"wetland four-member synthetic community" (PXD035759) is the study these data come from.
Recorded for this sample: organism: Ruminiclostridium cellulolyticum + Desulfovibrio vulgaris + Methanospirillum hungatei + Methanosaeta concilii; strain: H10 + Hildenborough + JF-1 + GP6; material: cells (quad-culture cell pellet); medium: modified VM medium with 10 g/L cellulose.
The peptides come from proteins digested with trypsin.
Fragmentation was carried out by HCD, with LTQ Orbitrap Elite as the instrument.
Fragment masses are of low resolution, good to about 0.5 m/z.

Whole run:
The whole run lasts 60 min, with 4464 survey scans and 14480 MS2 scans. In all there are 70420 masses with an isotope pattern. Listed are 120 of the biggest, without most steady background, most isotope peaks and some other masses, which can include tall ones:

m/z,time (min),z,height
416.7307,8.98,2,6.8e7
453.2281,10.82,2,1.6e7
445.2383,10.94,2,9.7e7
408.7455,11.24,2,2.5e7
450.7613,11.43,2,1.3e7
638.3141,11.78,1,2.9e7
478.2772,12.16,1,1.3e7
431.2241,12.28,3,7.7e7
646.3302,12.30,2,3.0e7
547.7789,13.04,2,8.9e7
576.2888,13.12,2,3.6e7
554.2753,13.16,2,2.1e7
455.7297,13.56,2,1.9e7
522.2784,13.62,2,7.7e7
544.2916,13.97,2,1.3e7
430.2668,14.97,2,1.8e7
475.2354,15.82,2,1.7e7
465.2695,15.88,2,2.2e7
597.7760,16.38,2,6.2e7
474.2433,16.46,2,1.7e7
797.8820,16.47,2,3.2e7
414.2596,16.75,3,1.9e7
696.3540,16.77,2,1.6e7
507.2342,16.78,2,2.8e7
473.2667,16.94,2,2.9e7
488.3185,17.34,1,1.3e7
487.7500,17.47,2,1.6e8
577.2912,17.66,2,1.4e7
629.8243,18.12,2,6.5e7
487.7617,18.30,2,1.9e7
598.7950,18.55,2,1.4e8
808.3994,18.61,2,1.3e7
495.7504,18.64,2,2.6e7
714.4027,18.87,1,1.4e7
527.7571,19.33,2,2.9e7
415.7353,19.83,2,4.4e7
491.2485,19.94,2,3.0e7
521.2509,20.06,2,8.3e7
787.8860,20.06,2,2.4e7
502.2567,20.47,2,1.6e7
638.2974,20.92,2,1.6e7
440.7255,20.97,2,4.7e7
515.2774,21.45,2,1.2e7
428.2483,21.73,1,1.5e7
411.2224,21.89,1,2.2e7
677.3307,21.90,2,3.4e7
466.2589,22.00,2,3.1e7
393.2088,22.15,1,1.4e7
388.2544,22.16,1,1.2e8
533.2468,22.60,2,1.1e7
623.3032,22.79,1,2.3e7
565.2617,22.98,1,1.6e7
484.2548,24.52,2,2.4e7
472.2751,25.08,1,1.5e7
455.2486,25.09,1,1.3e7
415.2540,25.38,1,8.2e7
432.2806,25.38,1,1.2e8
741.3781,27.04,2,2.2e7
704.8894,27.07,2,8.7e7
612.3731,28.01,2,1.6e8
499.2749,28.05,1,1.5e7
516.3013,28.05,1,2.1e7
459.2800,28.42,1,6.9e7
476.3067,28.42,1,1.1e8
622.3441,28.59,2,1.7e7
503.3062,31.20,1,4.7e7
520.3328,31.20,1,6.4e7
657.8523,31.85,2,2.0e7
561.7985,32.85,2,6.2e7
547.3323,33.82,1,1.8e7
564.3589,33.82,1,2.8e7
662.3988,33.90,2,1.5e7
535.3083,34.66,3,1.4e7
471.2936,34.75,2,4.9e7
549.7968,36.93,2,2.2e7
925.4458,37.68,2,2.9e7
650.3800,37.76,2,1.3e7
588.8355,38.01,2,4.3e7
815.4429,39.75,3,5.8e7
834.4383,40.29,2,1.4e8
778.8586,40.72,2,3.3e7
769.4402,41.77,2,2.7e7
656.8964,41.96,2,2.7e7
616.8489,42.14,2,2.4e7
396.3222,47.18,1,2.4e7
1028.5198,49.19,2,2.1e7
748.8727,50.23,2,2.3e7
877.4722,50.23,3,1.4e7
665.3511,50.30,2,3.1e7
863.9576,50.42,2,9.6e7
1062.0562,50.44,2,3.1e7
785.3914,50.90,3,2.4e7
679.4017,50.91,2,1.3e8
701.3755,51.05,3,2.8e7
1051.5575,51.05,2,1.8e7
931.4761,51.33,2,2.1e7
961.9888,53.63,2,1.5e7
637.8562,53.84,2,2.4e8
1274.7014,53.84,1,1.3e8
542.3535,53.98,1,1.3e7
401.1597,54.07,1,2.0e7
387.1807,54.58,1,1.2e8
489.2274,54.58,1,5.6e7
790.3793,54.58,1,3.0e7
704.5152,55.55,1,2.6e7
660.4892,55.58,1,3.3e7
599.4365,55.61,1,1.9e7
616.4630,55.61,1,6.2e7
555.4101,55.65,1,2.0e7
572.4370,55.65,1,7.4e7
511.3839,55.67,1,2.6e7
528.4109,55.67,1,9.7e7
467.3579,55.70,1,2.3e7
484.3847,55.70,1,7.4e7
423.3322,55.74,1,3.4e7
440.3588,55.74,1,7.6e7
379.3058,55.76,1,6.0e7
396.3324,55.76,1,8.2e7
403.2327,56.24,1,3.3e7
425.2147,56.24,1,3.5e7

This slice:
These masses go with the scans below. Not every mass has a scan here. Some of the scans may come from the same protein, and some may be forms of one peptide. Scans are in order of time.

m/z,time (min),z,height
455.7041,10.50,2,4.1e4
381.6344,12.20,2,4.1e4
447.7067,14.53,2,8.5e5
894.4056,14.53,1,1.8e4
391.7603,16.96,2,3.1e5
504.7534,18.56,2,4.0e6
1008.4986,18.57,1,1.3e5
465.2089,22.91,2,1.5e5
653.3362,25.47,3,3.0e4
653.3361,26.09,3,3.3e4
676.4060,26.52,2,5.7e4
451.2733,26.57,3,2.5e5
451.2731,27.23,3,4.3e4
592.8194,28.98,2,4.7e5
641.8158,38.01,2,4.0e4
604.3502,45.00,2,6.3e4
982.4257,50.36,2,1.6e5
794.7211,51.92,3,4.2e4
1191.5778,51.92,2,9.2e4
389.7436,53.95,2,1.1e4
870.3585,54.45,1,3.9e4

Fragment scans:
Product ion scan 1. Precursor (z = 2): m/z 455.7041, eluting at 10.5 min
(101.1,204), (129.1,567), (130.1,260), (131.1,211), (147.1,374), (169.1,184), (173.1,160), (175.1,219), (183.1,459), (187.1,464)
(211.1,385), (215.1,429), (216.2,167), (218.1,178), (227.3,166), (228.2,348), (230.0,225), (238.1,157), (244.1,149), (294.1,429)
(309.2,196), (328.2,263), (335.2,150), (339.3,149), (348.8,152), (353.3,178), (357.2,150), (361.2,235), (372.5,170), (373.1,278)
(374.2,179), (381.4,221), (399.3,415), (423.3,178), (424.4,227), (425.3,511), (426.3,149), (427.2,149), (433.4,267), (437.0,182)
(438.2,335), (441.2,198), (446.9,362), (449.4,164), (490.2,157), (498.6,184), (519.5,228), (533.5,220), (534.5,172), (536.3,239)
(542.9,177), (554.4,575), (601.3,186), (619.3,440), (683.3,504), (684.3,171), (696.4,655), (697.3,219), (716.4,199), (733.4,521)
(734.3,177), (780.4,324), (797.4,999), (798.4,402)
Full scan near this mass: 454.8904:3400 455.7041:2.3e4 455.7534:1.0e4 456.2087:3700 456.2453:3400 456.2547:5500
Best hit: LNEEMM[Oxidation]K (secure)
From: 60 kDa inner membrane insertion protein (Ccel_3488, B8I2B2)
Peaks accounted for: 129.1 y1-H2O+, 147.1 y1+, 211.1 b2-NH3+, 228.2 b2+, 294.1 y2+, 339.3 b3-H2O+, 357.2 b3+, 399.3 y6++, 425.3 y3+, 426.3 y3+ 13C, 446.9 precursor-H2O++, 554.4 y4+, 683.3 y5+, 684.3 y5+ 13C, 797.4 y6+, 798.4 y6+ 13C

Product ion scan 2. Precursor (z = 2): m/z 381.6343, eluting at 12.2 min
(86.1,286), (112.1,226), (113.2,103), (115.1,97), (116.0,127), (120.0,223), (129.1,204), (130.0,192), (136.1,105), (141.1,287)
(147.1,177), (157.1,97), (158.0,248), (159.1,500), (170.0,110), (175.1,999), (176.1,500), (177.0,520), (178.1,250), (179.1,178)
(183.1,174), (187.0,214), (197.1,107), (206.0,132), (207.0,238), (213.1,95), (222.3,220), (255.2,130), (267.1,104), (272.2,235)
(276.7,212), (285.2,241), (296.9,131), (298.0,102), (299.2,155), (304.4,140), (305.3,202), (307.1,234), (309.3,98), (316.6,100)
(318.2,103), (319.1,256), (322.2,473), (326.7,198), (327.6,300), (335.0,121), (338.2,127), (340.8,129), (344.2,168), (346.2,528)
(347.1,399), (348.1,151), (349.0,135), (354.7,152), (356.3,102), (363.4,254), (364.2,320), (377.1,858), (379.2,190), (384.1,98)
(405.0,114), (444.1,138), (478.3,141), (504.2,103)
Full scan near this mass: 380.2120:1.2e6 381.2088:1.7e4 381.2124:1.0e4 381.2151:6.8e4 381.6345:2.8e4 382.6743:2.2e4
Best hit: none found

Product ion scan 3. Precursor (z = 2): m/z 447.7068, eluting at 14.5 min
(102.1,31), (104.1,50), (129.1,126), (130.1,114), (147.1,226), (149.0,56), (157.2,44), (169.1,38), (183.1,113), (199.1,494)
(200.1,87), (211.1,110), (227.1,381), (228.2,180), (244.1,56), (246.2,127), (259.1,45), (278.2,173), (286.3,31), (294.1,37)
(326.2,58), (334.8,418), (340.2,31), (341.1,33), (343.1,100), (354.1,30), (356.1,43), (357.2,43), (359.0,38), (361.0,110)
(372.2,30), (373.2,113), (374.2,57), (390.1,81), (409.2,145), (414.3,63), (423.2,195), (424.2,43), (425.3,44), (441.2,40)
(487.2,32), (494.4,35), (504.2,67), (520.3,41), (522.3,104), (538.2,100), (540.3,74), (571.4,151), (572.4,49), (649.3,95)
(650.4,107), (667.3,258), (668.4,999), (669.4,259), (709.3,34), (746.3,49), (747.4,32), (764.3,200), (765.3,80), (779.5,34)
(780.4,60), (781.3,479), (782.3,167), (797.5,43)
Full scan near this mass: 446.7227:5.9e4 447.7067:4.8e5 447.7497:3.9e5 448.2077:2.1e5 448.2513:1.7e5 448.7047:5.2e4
Compared with scan 1, the neutral mass is about 15.99 Da lighter. Recurring here: that scan's b2+, b3+ and y1+. Shifted by that mass: that scan's y2+ to 278.2, y3+ to 409.2, y4+ to 538.2, y5+ to 667.3, y6+ to 781.3.
Best hit: LNEEMMK (secure)
From: 60 kDa inner membrane insertion protein (Ccel_3488, B8I2B2)
Peaks accounted for: 104.1 imm. M, 129.1 y1-H2O+, 147.1 y1+, 211.1 b2-NH3+, 228.2 b2+, 278.2 y2+, 340.2 b3-NH3+, 357.2 b3+, 409.2 y3+, 520.3 y4-H2O+, 538.2 y4+, 649.3 y5-H2O+, 667.3 y5+, 764.3 y6-NH3+, 765.3 y6-NH3+ 13C, 781.3 y6+, 782.3 y6+ 13C

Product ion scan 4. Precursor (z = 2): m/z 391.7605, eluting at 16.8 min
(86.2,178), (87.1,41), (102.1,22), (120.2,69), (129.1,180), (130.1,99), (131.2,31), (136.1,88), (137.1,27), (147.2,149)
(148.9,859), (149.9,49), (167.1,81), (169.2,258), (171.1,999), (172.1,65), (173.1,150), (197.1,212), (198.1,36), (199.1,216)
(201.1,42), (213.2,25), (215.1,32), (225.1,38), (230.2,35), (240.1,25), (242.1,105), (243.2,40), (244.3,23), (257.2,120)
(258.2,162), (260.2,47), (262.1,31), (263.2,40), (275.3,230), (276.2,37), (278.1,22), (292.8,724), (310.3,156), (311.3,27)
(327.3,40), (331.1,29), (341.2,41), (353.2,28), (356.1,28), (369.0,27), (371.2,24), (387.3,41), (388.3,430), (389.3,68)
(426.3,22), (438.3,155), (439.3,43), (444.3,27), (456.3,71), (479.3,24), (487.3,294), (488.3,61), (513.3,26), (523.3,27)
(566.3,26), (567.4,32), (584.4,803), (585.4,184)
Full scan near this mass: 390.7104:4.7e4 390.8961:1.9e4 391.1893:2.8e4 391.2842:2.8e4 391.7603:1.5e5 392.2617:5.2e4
Best hit: VVPVLQK (secure)
From: Large ribosomal subunit protein uL5 (rplE, Q72CG8, Nitratidesulfovibrio vulgaris)
Peaks accounted for: 86.2 imm. L/I, 129.1 y1-H2O+, 147.2 y1+, 171.1 a2+, 199.1 b2+, 257.2 y2-H2O+, 258.2 y2-NH3+, 275.3 y2+, 292.8 y5++, 388.3 y3+, 389.3 y3+ 13C, 487.3 y4+, 488.3 y4+ 13C, 567.4 y5-NH3+, 584.4 y5+, 585.4 y5+ 13C

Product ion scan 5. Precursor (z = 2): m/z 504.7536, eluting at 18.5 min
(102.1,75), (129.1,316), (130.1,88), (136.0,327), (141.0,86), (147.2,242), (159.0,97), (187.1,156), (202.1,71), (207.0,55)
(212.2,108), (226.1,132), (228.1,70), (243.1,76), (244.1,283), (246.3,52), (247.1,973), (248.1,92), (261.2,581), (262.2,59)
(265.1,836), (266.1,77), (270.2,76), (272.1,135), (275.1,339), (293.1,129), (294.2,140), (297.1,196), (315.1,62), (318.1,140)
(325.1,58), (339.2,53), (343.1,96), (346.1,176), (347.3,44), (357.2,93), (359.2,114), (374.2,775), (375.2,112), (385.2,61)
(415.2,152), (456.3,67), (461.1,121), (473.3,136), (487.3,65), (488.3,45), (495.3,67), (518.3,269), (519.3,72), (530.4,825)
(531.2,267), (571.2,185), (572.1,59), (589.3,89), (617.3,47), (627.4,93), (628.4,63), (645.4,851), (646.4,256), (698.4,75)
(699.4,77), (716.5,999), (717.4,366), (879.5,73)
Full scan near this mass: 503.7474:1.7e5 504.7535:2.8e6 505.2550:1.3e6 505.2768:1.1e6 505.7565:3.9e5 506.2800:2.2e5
Best hit: EYADGVLNK (secure)
From: H+-ATPase subunit H (Ccel_1879, B8I384)
Peaks accounted for: 102.1 a1+, 129.1 y1-H2O+, 136.0 imm. Y, 147.2 y1+, 243.1 y2-H2O+, 244.1 y2-NH3+, 261.2 y2+, 265.1 a2+, 275.1 b2-H2O+, 293.1 b2+, 346.1 b3-H2O+, 357.2 y3-NH3+, 374.2 y3+, 375.2 y3+ 13C, 456.3 y4-NH3+, 461.1 b4-H2O+, 473.3 y4+, 518.3 b5-H2O+, 519.3 b5-H2O+ 13C, 530.4 y5+, 531.2 y5+ 13C, 617.3 b6-H2O+, 627.4 y6-H2O+, 645.4 y6+, 646.4 y6+ 13C, 698.4 y7-H2O+, 699.4 y7-NH3+, 716.5 y7+, 717.4 y7+ 13C, 879.5 y8+

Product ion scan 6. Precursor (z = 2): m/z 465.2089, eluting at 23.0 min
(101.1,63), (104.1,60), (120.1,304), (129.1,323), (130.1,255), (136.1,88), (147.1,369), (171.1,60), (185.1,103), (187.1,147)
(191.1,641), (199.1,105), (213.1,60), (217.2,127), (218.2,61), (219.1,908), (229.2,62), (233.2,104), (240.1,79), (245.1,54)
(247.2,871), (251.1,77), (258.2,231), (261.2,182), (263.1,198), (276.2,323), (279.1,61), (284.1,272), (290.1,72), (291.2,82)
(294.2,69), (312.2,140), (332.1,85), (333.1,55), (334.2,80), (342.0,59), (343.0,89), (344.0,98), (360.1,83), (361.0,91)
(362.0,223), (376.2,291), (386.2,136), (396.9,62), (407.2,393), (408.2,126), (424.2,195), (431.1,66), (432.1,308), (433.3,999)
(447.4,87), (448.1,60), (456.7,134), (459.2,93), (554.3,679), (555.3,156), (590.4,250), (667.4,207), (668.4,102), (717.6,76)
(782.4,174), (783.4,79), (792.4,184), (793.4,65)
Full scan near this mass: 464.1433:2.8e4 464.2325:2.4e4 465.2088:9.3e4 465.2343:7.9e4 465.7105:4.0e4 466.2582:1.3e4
Best hit: M[Oxidation]DIFMEK (secure)
From: Bacterial Pleckstrin homology domain-containing protein (Ccel_0393, B8I5W1)
Peaks accounted for: 104.1 imm. M, 120.1 imm. F, 129.1 y1-H2O+, 147.1 y1+, 245.1 b2-H2O+, 258.2 y2-H2O+, 263.1 b2+, 276.2 y2+, 334.2 y5++, 376.2 b3+, 407.2 y3+, 408.2 y3+ 13C, 554.3 y4+, 555.3 y4+ 13C, 667.4 y5+, 668.4 y5+ 13C, 782.4 y6+

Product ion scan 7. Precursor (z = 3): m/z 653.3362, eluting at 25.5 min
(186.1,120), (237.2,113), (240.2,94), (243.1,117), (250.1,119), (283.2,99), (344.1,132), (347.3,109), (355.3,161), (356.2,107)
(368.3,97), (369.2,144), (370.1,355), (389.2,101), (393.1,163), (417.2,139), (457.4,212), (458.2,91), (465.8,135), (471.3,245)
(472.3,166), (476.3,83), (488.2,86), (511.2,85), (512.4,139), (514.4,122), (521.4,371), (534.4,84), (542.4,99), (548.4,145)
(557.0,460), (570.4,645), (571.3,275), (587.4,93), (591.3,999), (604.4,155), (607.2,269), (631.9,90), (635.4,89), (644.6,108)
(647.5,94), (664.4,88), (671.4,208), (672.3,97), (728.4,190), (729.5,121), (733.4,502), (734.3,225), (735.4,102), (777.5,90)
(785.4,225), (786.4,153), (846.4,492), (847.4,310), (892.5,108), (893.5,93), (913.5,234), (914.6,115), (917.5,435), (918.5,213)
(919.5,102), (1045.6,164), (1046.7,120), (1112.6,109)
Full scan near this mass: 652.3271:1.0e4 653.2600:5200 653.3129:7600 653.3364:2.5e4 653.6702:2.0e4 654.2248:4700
Best hit: RNTVVTGGQQAIEQEAEK (secure)
From: Uncharacterized protein (Ccel_1935, B8I3E0)
Peaks accounted for: 243.1 a2+, 347.3 y3+, 457.4 b9++, 471.3 b4+, 476.3 y4+, 512.4 b10-H2O++, 521.4 b10++, 542.4 a5+, 557.0 b11++, 570.4 b5+, 571.3 b5+ 13C, 587.4 y10++ or y5-NH3+, 604.4 y5+, 644.6 y12++, 647.5 precursor-H2O+++, 671.4 b6+, 672.3 b6+ 13C, 728.4 b7+, 733.4 y6+, 734.3 y6+ 13C, 785.4 b8+, 846.4 y7+, 847.4 y7+ 13C, 913.5 b9+, 914.6 b9+ 13C, 917.5 y8+, 918.5 y8+ 13C, 1045.6 y9+, 1046.7 y9+ 13C, 1112.6 b11+

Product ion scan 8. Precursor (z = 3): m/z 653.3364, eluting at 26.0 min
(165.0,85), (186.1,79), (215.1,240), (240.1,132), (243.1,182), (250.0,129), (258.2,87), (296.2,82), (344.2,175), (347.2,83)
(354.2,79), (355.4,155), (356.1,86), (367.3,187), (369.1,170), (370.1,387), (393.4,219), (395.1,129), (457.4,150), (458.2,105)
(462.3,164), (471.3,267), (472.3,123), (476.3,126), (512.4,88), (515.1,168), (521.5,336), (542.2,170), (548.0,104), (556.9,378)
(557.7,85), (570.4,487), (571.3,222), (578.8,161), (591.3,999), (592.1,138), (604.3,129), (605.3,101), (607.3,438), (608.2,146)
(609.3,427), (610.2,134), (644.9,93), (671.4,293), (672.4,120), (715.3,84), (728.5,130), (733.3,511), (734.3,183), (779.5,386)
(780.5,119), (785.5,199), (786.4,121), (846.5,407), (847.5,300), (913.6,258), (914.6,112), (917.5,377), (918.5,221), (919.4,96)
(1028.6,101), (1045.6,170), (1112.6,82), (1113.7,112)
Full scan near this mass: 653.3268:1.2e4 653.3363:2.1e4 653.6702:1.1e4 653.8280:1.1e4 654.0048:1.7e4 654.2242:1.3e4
Same precursor as scan 7 and at about the same time. Shared peaks include scan 7's b11++, y3+, y4+, y5+, y6+, y7+, y8+ and y9+.
Best hit: RNTVVTGGQQAIEQEAEK (secure)
From: Uncharacterized protein (Ccel_1935, B8I3E0)
Peaks accounted for: 186.1 b3++, 243.1 a2+, 258.2 y2-H2O+, 344.2 a3+, 347.2 y3+, 354.2 b3-H2O+, 367.3 y6++, 393.4 b8++, 457.4 b9++, 471.3 b4+, 476.3 y4+, 512.4 b10-H2O++, 521.5 b10++, 548.0 b11-H2O++, 556.9 b11++, 570.4 b5+, 571.3 b5+ 13C, 604.3 y5+, 671.4 b6+, 672.4 b6+ 13C, 715.3 y6-H2O+, 728.5 b7+, 733.3 y6+, 734.3 y6+ 13C, 785.5 b8+, 786.4 b8+ 13C, 846.5 y7+, 913.6 b9+, 914.6 b9+ 13C, 917.5 y8+, 918.5 y8+ 13C, 1045.6 y9+, 1112.6 b11+

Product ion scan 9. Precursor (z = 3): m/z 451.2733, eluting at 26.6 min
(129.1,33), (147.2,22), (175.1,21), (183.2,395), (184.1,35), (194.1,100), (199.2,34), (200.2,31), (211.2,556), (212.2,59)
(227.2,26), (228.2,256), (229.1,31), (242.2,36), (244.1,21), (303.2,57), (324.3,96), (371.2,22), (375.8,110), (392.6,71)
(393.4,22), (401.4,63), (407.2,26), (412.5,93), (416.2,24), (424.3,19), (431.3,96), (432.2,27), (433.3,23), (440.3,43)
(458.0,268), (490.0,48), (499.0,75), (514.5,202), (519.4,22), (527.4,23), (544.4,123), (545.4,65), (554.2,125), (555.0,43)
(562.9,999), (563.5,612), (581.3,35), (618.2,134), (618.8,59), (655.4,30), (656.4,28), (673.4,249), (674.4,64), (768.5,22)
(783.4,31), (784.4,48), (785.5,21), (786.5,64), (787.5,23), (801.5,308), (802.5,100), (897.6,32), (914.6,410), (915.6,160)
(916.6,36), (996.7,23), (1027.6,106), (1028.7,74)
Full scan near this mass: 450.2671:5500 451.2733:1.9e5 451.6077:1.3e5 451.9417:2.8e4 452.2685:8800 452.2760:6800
Best hit: VQPLLQEIQRK (secure)
From: 60 kDa inner membrane insertion protein (Ccel_3488, B8I2B2)
Peaks accounted for: 129.1 y1-H2O+, 147.2 y1+, 228.2 b2+, 303.2 y2+, 375.8 y9+++, 401.4 y6++, 431.3 y3+, 432.2 y3+ 13C, 458.0 y7++, 514.5 y8++, 544.4 y4+, 562.9 y9++, 655.4 y5-H2O+, 673.4 y5+, 674.4 y5+ 13C, 783.4 y6-H2O+, 784.4 y6-NH3+, 785.5 y6-NH3+ 13C, 801.5 y6+, 802.5 y6+ 13C, 914.6 y7+, 915.6 y7+ 13C, 1027.6 y8+, 1028.7 y8+ 13C

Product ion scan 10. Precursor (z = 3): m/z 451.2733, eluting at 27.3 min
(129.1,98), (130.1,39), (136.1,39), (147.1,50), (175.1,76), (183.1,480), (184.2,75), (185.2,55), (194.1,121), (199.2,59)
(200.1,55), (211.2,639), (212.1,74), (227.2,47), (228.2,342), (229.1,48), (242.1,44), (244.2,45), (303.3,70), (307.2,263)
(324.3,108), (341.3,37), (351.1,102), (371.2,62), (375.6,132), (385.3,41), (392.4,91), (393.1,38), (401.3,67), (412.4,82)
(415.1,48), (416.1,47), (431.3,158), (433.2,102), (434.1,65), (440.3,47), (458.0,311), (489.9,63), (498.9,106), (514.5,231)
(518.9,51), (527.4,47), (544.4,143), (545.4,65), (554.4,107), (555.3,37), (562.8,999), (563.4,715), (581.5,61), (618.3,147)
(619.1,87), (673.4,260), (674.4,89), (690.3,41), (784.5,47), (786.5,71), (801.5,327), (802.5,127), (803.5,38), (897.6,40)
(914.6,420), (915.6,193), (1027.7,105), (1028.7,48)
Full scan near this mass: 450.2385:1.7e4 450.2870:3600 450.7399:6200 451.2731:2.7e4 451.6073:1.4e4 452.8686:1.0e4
Same precursor as scan 9. Recurring here: that scan's y6+, y6++, y7+, y7++, y8+, y8++, y9++ and y9+++.
Best hit: VQPLLQEIQRK (secure)
From: 60 kDa inner membrane insertion protein (Ccel_3488, B8I2B2)
Peaks accounted for: 129.1 y1-H2O+, 147.1 y1+, 211.2 b2-NH3+, 228.2 b2+, 303.3 y2+, 307.2 b3-H2O+, 375.6 y9+++, 392.4 y6-H2O++, 401.3 y6++, 431.3 y3+, 458.0 y7++, 514.5 y8++, 527.4 y4-NH3+, 544.4 y4+, 545.4 y4+ 13C, 562.8 y9++, 673.4 y5+, 674.4 y5+ 13C, 784.5 y6-NH3+, 801.5 y6+, 802.5 y6+ 13C, 897.6 y7-NH3+, 914.6 y7+, 915.6 y7+ 13C, 1027.7 y8+, 1028.7 y8+ 13C

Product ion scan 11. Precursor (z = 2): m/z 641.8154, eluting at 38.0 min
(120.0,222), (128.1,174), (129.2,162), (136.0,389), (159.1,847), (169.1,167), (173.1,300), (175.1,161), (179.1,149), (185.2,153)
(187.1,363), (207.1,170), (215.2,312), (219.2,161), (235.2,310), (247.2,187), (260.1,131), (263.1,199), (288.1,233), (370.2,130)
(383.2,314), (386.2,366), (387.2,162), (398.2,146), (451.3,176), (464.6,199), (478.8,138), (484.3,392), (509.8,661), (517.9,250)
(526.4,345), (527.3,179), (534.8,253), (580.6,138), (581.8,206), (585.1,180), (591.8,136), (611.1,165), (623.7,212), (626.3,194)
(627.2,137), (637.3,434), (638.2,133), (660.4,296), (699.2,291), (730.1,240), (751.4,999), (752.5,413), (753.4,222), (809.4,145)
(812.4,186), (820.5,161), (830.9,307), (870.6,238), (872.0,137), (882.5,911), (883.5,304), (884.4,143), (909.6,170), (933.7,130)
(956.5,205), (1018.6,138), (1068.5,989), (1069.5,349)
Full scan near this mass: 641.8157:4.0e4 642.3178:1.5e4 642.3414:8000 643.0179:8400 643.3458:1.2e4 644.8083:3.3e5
Best hit: LTWMNGEYIR (secure)
From: Glutamate--tRNA ligase (gltX, B8I450)
Peaks accounted for: 136.0 imm. Y, 159.1 imm. W, 175.1 y1+, 187.1 a2+, 215.2 b2+, 288.1 y2+, 383.2 b3-H2O+, 451.3 y3+, 534.8 y8++, 637.3 y5+, 638.2 y5+ 13C, 751.4 y6+, 752.5 y6+ 13C, 882.5 y7+, 883.5 y7+ 13C, 1068.5 y8+, 1069.5 y8+ 13C

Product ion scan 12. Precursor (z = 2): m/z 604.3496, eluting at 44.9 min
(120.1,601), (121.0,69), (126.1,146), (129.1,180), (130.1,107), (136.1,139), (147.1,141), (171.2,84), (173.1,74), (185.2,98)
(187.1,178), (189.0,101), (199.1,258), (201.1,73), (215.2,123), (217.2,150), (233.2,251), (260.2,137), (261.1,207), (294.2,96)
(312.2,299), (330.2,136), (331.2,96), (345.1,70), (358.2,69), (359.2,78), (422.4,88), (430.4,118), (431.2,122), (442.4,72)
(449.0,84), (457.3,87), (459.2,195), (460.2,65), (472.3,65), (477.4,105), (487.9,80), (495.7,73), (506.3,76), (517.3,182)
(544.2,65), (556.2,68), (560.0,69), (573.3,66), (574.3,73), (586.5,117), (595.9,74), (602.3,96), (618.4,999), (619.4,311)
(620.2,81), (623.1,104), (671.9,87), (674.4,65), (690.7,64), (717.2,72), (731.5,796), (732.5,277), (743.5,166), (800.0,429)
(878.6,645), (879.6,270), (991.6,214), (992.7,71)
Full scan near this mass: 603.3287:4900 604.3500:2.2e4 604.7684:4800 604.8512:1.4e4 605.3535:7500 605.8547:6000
Best hit: ESLFITSGIIK (secure)
From: Ribosomal protein L11 methyltransferase (prmA, B8I303)
Peaks accounted for: 120.1 imm. F, 129.1 y1-H2O+, 147.1 y1+, 189.0 a2+, 199.1 b2-H2O+, 217.2 b2+, 260.2 y2+, 312.2 b3-H2O+, 330.2 b3+, 430.4 y4+, 459.2 b4-H2O+, 477.4 b4+, 517.3 y5+, 573.3 b5-NH3+, 618.4 y6+, 619.4 y6+ 13C, 731.5 y7+, 732.5 y7+ 13C, 878.6 y8+, 879.6 y8+ 13C, 991.6 y9+, 992.7 y9+ 13C

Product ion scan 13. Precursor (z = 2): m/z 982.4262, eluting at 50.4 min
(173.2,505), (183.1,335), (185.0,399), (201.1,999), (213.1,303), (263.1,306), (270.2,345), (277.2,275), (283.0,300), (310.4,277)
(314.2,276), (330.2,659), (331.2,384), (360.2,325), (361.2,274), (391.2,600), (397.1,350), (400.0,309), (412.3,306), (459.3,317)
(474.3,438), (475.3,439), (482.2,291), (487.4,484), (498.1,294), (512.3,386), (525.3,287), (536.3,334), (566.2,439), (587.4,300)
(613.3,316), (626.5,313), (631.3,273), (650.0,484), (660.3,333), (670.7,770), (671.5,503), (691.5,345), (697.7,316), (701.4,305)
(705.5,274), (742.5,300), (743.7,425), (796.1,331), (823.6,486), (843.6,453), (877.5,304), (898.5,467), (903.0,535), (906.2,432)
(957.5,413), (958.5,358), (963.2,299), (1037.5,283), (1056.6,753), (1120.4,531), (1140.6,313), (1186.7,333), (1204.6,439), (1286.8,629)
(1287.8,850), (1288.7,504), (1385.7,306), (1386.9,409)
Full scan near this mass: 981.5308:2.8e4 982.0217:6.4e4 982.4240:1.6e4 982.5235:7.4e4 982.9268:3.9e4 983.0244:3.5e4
Best hit: ISSFDFFVDYSGSM[Oxidation]AM[Oxidation]K (favoured)
From: OmpA family protein (DVU_1422, Q72C62, Nitratidesulfovibrio vulgaris), if the peptide is right
Peaks accounted for: 173.2 a2+, 183.1 b2-H2O+, 201.1 b2+, 270.2 b3-H2O+, 277.2 y2-NH3+, 512.3 y4+, 906.2 y8+, 1120.4 y10+

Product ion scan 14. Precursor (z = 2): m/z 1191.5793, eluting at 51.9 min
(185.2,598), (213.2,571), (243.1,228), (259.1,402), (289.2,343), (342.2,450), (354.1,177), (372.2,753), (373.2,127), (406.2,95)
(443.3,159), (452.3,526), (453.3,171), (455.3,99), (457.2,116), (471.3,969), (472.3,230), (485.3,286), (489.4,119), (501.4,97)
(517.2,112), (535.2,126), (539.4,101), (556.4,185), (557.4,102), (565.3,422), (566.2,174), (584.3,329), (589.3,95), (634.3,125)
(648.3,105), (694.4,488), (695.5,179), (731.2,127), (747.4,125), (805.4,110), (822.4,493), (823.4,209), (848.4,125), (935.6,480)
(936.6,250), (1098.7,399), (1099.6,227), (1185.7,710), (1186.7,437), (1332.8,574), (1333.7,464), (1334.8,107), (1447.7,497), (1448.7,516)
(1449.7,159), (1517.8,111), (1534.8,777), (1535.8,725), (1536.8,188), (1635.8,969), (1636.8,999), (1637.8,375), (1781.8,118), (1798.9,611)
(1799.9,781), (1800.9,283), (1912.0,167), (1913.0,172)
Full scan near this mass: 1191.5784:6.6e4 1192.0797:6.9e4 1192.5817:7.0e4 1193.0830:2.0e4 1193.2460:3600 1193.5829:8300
Best hit: VIEELYTSDFSYLQELYNR (secure)
From: Secreted protein (Ccel_1503, B8I229)
Peaks accounted for: 185.2 a2+, 213.2 b2+, 289.2 y2+, 342.2 b3+, 443.3 a4+, 452.3 y3+, 471.3 b4+, 472.3 b4+ 13C, 556.4 a5+, 565.3 y4+, 566.2 y4+ 13C, 584.3 b5+, 694.4 y5+, 695.5 y5+ 13C, 747.4 b6+, 805.4 y6-NH3+, 822.4 y6+, 823.4 y6+ 13C, 848.4 b7+, 935.6 y7+ or b8+, 1098.7 y8+, 1099.6 y8+ 13C, 1185.7 y9+, 1186.7 y9+ 13C, 1332.8 y10+, 1333.7 y10+ 13C, 1447.7 y11+, 1448.7 y11+ 13C, 1517.8 y12-NH3+, 1534.8 y12+, 1535.8 y12+ 13C, 1635.8 y13+, 1636.8 y13+ 13C, 1781.8 y14-NH3+, 1798.9 y14+, 1799.9 b15-H2O+, 1912.0 y15+

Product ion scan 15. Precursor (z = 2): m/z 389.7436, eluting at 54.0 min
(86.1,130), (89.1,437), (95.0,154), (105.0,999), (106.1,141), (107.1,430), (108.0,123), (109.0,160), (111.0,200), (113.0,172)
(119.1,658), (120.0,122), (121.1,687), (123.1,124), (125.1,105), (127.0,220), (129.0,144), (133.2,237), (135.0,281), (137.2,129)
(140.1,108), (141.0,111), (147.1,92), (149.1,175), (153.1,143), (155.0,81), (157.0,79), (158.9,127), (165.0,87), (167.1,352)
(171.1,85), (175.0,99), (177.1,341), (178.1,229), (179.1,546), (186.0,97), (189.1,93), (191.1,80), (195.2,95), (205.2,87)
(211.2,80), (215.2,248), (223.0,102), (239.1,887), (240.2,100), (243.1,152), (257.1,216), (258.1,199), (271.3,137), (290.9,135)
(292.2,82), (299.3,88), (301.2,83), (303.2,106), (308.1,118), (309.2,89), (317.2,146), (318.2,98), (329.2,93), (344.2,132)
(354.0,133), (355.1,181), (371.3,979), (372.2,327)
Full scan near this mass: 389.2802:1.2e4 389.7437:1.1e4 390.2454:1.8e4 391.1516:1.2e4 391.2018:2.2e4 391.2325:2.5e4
Best hit: unassigned

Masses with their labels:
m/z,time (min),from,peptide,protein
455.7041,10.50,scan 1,LNEEMM[Oxidation]K,60 kDa inner membrane insertion protein (B8I2B2)
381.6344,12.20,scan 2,unknown,-
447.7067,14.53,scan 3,LNEEMMK,60 kDa inner membrane insertion protein (B8I2B2)
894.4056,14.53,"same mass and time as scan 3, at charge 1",LNEEMMK,60 kDa inner membrane insertion protein (B8I2B2)
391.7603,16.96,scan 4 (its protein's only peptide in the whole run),VVPVLQK,rplE (rests on one peptide)
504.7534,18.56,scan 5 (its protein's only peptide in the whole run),EYADGVLNK,H+-ATPase subunit H (B8I384) (rests on one peptide)
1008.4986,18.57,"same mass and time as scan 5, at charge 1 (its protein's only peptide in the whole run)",EYADGVLNK,H+-ATPase subunit H (B8I384) (rests on one peptide)
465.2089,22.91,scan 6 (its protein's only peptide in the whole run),M[Oxidation]DIFMEK,Bacterial Pleckstrin homology domain-containing protein (B8I5W1) (rests on one peptide)
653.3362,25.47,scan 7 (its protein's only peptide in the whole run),RNTVVTGGQQAIEQEAEK,Uncharacterized protein (B8I3E0) (rests on one peptide)
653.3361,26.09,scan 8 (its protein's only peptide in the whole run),RNTVVTGGQQAIEQEAEK,Uncharacterized protein (B8I3E0) (rests on one peptide)
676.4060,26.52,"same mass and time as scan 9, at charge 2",VQPLLQEIQRK,60 kDa inner membrane insertion protein (B8I2B2)
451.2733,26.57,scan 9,VQPLLQEIQRK,60 kDa inner membrane insertion protein (B8I2B2)
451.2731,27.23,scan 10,VQPLLQEIQRK,60 kDa inner membrane insertion protein (B8I2B2)
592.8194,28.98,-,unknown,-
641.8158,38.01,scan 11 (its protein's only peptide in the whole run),LTWMNGEYIR,gltX (rests on one peptide)
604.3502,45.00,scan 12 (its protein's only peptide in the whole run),ESLFITSGIIK,prmA (rests on one peptide)
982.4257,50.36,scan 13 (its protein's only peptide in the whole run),ISSFDFFVDYSGSM[Oxidation]AM[Oxidation]K (uncertain),"OmpA family protein (Q72C62), if the peptide is right (rests on one peptide)"
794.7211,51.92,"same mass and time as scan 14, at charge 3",VIEELYTSDFSYLQELYNR,Secreted protein (B8I229)
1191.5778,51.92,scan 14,VIEELYTSDFSYLQELYNR,Secreted protein (B8I229)
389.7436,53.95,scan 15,unknown,-
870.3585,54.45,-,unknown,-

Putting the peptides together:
- Scans 1, 3, 9 and 10: 2 peptides of 60 kDa inner membrane insertion protein (Ccel_3488, B8I2B2). These scans cover residues 57-67 and 75-81 of its 281 residues.